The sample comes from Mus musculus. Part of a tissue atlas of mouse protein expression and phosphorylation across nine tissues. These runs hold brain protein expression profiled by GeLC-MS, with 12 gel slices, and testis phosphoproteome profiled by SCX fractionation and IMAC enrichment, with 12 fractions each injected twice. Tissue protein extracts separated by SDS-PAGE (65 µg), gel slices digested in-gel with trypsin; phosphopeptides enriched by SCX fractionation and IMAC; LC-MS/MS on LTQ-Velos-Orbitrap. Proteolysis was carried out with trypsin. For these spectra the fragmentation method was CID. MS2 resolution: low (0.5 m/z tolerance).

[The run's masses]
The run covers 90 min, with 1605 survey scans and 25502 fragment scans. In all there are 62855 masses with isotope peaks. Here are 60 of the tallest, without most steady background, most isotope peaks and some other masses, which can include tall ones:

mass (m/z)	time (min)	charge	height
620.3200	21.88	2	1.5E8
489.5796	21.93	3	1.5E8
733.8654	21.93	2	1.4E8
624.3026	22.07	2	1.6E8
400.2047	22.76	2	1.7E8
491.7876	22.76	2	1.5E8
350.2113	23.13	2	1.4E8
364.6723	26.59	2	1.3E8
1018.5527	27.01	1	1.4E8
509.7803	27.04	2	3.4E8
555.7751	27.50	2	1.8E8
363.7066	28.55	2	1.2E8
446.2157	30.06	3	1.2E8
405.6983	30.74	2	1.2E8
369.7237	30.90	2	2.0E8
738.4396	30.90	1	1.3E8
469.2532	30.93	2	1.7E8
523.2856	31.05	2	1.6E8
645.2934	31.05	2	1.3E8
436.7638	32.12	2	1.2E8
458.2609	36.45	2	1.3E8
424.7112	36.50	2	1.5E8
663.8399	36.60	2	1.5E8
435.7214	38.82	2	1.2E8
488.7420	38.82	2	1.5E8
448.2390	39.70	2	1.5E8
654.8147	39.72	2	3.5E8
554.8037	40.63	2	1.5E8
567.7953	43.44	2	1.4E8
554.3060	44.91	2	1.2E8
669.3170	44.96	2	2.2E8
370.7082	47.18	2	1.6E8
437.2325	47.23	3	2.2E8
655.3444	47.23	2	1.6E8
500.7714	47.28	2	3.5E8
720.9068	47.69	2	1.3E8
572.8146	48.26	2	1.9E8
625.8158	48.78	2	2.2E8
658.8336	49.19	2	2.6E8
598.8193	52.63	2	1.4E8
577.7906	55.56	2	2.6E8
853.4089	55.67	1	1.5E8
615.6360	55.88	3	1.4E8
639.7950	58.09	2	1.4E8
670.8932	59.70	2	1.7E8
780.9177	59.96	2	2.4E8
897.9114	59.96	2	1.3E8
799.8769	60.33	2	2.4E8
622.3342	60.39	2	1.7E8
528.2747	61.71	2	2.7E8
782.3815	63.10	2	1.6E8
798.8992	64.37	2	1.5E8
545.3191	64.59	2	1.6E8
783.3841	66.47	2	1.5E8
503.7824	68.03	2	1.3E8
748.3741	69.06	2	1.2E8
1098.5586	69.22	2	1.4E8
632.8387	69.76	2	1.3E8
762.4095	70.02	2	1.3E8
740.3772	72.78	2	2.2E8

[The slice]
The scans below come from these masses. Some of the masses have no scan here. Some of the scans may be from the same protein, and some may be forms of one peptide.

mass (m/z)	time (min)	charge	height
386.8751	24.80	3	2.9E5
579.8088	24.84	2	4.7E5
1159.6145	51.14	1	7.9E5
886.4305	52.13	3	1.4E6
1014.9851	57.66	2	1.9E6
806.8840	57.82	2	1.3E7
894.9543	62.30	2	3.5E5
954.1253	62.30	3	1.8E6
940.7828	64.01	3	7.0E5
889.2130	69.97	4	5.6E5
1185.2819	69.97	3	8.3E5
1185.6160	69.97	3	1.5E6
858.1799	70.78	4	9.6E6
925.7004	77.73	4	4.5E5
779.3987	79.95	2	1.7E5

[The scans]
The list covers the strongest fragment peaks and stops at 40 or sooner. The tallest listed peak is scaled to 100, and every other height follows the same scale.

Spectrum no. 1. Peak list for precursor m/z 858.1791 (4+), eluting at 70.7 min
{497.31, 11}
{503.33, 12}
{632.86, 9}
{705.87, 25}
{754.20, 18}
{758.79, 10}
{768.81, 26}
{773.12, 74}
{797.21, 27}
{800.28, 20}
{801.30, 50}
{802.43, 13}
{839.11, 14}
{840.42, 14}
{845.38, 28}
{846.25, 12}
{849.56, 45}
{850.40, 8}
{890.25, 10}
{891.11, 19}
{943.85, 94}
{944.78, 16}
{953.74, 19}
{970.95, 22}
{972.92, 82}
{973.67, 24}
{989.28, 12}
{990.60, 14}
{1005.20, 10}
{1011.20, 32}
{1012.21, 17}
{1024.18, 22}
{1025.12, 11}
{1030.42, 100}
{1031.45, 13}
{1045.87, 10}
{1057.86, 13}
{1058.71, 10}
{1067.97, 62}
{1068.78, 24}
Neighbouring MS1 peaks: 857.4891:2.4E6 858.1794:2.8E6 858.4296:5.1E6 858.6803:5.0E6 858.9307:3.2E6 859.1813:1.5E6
Ranking: unassigned

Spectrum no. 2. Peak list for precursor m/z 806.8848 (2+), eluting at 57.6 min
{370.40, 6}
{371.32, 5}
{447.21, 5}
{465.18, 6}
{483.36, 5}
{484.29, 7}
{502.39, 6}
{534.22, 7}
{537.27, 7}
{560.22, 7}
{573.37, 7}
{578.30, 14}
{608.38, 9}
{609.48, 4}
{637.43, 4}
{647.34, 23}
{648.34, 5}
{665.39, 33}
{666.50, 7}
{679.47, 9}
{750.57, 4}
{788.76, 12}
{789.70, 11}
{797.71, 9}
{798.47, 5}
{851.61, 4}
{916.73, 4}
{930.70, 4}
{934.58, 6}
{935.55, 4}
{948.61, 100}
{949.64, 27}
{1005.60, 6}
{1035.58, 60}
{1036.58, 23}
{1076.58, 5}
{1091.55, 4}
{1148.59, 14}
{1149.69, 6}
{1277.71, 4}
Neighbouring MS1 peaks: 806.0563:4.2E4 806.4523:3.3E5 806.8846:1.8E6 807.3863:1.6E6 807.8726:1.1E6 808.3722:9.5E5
Ranking: no confident match

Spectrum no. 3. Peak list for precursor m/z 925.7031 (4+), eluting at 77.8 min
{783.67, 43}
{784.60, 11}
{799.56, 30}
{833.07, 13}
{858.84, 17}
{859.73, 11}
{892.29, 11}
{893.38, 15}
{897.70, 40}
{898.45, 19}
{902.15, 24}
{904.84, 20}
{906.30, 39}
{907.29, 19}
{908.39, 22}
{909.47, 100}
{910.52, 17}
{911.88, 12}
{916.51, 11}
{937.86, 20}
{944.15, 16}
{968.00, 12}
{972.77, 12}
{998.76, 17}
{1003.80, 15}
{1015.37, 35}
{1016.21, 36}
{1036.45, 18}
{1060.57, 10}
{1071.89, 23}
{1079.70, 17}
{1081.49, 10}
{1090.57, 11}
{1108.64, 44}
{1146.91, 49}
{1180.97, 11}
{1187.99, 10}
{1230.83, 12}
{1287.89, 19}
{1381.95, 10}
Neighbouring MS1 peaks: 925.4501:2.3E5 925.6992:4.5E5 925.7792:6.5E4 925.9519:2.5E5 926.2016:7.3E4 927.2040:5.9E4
Ranking:
- MLDSGADYLHLDVM[Oxidation]DGHFVPNITFGHPVVESLR isolated at M+2	45%
- M[Oxidation]LDSGADYLHLDVMDGHFVPNITFGHPVVESLR isolated at M+2	40%
Assignments (top candidate):
mz,ion
783.67,y14++
799.56,y7
833.07,y15++
906.30,y16++
944.15,b17++
1003.80,y18++ or y26+++
1108.64,b30+++
1381.95,b25++

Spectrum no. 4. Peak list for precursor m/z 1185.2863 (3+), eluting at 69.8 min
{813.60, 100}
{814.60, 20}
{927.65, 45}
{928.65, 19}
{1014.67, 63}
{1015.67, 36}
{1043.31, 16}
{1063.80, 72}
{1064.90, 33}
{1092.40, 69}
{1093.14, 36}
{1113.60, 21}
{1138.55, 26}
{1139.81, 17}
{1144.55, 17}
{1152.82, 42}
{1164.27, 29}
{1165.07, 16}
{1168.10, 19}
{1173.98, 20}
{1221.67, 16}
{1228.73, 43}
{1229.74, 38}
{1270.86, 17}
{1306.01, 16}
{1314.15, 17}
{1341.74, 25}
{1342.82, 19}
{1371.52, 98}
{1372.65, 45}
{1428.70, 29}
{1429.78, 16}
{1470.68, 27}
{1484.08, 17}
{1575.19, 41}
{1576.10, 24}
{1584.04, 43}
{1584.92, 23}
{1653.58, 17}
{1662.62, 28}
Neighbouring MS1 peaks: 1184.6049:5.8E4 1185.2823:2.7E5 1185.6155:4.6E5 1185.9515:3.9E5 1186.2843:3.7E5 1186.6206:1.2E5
Ranking:
- LITKPQNLNDAYGPPSNFLEIDVSNPQTVGVGR	90%
Assignments:
mz,ion
813.60,y8
814.60,y8 isotope
927.65,y9
928.65,y9 isotope
1014.67,y10
1015.67,y10 isotope
1063.80,y20++
1092.40,y21++
1113.60,y11
1173.98,y22++
1228.73,y12
1229.74,y12 isotope
1270.86,b23++
1314.15,b24++
1341.74,y13
1342.82,y13 isotope
1371.52,b25++
1470.68,y14
1484.08,b27++
1584.04,y15 or b29++

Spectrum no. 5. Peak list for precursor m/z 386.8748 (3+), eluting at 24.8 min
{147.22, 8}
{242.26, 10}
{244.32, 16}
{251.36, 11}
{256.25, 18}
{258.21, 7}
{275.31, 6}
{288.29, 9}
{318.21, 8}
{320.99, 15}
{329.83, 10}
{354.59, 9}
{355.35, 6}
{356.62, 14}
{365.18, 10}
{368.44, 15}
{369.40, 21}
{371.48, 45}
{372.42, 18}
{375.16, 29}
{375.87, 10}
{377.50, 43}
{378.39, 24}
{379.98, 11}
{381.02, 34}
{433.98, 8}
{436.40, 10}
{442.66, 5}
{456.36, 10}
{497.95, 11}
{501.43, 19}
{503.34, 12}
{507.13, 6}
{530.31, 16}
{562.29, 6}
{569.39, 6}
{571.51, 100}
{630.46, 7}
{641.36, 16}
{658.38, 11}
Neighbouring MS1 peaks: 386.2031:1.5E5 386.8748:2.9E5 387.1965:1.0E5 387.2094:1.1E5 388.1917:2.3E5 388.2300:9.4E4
Ranking:
- QREDELIQK	85%
Assignments:
mz,ion
147.22,y1
251.36,y4++
256.25,b4-H2O++
258.21,y2-NH3
275.31,y2
329.83,b5++
381.02,precursor-H2O+++
442.66,b7++
497.95,b8-H2O++
501.43,y4
630.46,y5
658.38,b5

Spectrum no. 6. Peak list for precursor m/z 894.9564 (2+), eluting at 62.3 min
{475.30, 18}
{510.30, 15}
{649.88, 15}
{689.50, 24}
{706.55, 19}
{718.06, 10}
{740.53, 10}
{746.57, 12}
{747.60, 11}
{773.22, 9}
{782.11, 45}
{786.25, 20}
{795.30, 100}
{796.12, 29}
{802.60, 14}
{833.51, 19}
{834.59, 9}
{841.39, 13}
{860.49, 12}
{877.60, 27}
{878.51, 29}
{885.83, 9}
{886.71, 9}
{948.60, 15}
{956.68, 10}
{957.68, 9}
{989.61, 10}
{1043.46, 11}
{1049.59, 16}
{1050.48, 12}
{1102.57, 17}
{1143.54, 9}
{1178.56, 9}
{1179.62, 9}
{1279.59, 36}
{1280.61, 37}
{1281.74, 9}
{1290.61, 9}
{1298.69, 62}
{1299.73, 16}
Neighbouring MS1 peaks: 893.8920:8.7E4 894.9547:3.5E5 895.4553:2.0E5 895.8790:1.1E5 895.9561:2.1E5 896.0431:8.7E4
Ranking:
- AEPLVTETDSPVEVFR	99%
Assignments:
mz,ion
510.30,b5
740.53,b7
746.57,y6 or y13++
795.30,y14++
833.51,y7
834.59,y7 isotope
841.39,b8
885.83,precursor-H2O++
948.60,y8
956.68,b9
1043.46,b10
1049.59,y9
1050.48,y9 isotope
1178.56,y10
1279.59,y11

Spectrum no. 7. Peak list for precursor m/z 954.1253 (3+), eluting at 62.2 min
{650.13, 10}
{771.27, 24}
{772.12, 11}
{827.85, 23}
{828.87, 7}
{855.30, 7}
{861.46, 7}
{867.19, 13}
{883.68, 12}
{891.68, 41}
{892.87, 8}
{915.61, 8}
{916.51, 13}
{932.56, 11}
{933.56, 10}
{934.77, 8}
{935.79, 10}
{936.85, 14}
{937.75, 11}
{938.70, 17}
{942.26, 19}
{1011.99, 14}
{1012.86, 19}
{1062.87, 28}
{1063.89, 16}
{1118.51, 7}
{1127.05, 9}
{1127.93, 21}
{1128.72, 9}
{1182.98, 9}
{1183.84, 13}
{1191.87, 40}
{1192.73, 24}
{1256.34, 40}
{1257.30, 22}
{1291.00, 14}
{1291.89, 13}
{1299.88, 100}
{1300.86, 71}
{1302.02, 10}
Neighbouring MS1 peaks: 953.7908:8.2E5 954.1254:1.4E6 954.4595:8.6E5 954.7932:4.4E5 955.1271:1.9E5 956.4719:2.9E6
Ranking:
- NFSEEETLQQLNQLNSC[Carbamidomethyl]HQEAVLK isolated at M+1	80%
Assignments:
mz,ion
650.13,y11++
771.27,y13++
827.85,y14++
891.68,y15++
938.70,b16++
1011.99,y17++
1062.87,y18++
1127.05,y19++
1191.87,y20++
1256.34,y21++
1299.88,y22++

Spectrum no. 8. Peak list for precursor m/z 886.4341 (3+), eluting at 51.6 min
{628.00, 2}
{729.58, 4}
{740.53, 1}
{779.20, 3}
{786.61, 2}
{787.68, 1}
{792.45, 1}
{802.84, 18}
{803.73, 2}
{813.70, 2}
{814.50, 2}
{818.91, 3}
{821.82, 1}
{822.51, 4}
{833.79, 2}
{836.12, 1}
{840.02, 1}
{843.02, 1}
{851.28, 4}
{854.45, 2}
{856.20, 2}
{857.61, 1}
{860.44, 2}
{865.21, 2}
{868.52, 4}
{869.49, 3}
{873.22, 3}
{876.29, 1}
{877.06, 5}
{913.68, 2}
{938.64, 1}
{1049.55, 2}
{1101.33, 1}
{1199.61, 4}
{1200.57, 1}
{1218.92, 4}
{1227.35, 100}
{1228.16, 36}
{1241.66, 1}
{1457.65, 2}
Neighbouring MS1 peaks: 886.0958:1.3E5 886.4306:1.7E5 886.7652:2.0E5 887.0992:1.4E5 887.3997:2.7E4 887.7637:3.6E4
Ranking:
- YGRSTTTTDMITEVGTAFSRLFTT isolated at M+1	35%
Assignments:
mz,ion
729.58,b13++
779.20,b14++
851.28,b8-NH3
868.52,b8
1199.61,y11
1200.57,y11 isotope
1227.35,b11
1228.16,b11 isotope

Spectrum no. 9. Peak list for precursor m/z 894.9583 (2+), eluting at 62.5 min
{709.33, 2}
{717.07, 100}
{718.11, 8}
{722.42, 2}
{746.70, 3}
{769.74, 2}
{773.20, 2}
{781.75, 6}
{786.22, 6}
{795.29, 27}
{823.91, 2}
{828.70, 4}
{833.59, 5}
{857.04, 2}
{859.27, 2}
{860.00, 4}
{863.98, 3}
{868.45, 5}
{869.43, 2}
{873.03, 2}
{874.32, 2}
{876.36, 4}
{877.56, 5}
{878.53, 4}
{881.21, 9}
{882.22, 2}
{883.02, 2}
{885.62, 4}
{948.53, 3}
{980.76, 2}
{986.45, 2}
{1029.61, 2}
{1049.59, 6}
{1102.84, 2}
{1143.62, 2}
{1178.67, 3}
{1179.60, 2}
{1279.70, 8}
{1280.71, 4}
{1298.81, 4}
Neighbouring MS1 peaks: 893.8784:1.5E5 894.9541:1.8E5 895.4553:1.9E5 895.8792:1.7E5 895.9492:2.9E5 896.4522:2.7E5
Same precursor as scan 6 and at about the same time. Recurring here: that scan's y7, y8, y9, y10, y11 and y14++.
Ranking:
- AEPLVTETDSPVEVFR	99%
Assignments:
mz,ion
722.42,b7-H2O
795.29,y14++
833.59,y7
948.53,y8
1049.59,y9
1178.67,y10
1179.60,y10 isotope
1279.70,y11
1280.71,y11 isotope

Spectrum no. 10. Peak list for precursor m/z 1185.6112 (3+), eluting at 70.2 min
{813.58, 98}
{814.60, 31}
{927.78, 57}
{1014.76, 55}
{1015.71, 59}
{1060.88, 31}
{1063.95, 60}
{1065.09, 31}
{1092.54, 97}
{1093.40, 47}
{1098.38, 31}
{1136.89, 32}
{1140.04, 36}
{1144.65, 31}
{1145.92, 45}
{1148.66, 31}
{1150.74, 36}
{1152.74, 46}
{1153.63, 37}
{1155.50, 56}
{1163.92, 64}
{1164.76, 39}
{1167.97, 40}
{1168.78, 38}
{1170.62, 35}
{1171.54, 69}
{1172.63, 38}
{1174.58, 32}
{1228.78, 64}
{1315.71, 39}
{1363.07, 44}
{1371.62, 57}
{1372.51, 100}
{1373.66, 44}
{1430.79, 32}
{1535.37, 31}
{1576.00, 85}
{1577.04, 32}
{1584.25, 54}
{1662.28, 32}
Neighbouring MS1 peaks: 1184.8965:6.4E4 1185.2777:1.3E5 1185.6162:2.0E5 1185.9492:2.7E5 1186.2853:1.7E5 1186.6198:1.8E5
Against scan 4, this peptide measures about 0.97 Da heavier. Recurring here: scan 4's y8, y9, y10, y12 and y21++.
Ranking:
- LITKPQNLNDAYGPPSN[Deamidated]FLEIDVSNPQTVGVGR	60%
- LITKPQNLN[Deamidated]DAYGPPSNFLEIDVSNPQTVGVGR	5%
- LITKPQN[Deamidated]LNDAYGPPSNFLEIDVSNPQTVGVGR	5%
Assignments (top candidate):
mz,ion
813.58,y8
814.60,y8 isotope
927.78,y9
1014.76,y10
1015.71,y19++
1092.54,y21++
1174.58,y22++
1228.78,y12
1584.25,y15 or b29++

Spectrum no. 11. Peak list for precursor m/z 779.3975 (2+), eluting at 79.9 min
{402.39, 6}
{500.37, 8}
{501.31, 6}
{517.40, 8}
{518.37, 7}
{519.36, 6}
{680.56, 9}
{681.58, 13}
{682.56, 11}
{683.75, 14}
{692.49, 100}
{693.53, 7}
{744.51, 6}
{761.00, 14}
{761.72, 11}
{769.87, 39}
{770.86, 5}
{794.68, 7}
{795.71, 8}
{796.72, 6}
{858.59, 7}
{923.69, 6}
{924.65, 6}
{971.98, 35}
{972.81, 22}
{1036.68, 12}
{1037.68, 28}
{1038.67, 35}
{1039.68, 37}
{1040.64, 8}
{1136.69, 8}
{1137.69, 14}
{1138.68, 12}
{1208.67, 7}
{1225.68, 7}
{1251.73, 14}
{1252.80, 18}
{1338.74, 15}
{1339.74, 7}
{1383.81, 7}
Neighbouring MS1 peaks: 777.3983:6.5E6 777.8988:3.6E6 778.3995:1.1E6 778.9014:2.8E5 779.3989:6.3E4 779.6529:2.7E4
Ranking: unknown

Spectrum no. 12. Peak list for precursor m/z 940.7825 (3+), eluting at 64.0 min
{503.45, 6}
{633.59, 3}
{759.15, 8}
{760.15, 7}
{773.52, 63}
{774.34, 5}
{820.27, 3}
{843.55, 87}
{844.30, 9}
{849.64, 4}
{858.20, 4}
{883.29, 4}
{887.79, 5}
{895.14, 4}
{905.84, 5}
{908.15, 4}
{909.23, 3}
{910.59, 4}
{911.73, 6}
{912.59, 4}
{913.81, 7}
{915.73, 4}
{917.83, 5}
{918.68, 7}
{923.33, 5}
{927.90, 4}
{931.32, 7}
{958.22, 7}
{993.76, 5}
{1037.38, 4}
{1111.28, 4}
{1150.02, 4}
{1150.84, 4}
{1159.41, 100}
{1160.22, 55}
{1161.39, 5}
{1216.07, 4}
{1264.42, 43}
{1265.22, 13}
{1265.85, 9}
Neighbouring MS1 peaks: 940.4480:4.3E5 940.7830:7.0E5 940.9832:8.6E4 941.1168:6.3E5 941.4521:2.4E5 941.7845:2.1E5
Ranking:
- YEPIPFSASMN[Deamidated]ESTPTGITDHIAQGR	55%
- YEPIPFSASMNESTPTGITDHIAQGR isolated at M+1	10%
- YEPIPFSASMNESTPTGITDHIAQ[Deamidated]GR	10%
Assignments (top candidate):
mz,ion
503.45,b4
773.52,y22+++
843.55,y24+++
849.64,y16++
1111.28,y21++
1159.41,y22++
1264.42,y24++
1265.85,y12

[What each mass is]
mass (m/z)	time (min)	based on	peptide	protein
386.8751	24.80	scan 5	QREDELIQK	Bmerb1
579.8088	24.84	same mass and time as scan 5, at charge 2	QREDELIQK	Bmerb1
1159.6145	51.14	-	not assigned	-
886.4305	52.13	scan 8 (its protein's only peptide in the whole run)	YGRSTTTTDMITEVGTAFSRLFTT isolated at M+1 (only a guess)	Naxd, if the peptide is right (rests on one peptide)
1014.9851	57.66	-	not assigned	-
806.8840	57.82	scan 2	not assigned	-
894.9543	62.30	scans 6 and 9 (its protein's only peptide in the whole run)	AEPLVTETDSPVEVFR	Nrsn2 (rests on one peptide)
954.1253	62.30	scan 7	NFSEEETLQQLNQLNSC[Carbamidomethyl]HQEAVLK isolated at M+1 (uncertain)	Commd8, if the peptide is right
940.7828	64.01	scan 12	YEPIPFSASMN[Deamidated]ESTPTGITDHIAQGR (uncertain)	a variant or close relative of Ociad1, if the peptide is right
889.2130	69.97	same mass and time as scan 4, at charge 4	LITKPQNLNDAYGPPSNFLEIDVSNPQTVGVGR	Snx3
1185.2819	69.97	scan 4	LITKPQNLNDAYGPPSNFLEIDVSNPQTVGVGR	Snx3
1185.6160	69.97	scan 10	LITKPQNLNDAYGPPSN[Deamidated]FLEIDVSNPQTVGVGR (uncertain)	Snx3, if the peptide is right
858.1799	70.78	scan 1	not assigned	-
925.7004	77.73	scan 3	MLDSGADYLHLDVM[Oxidation]DGHFVPNITFGHPVVESLR isolated at M+2 (site uncertain)	Rpe
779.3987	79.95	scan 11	not assigned	-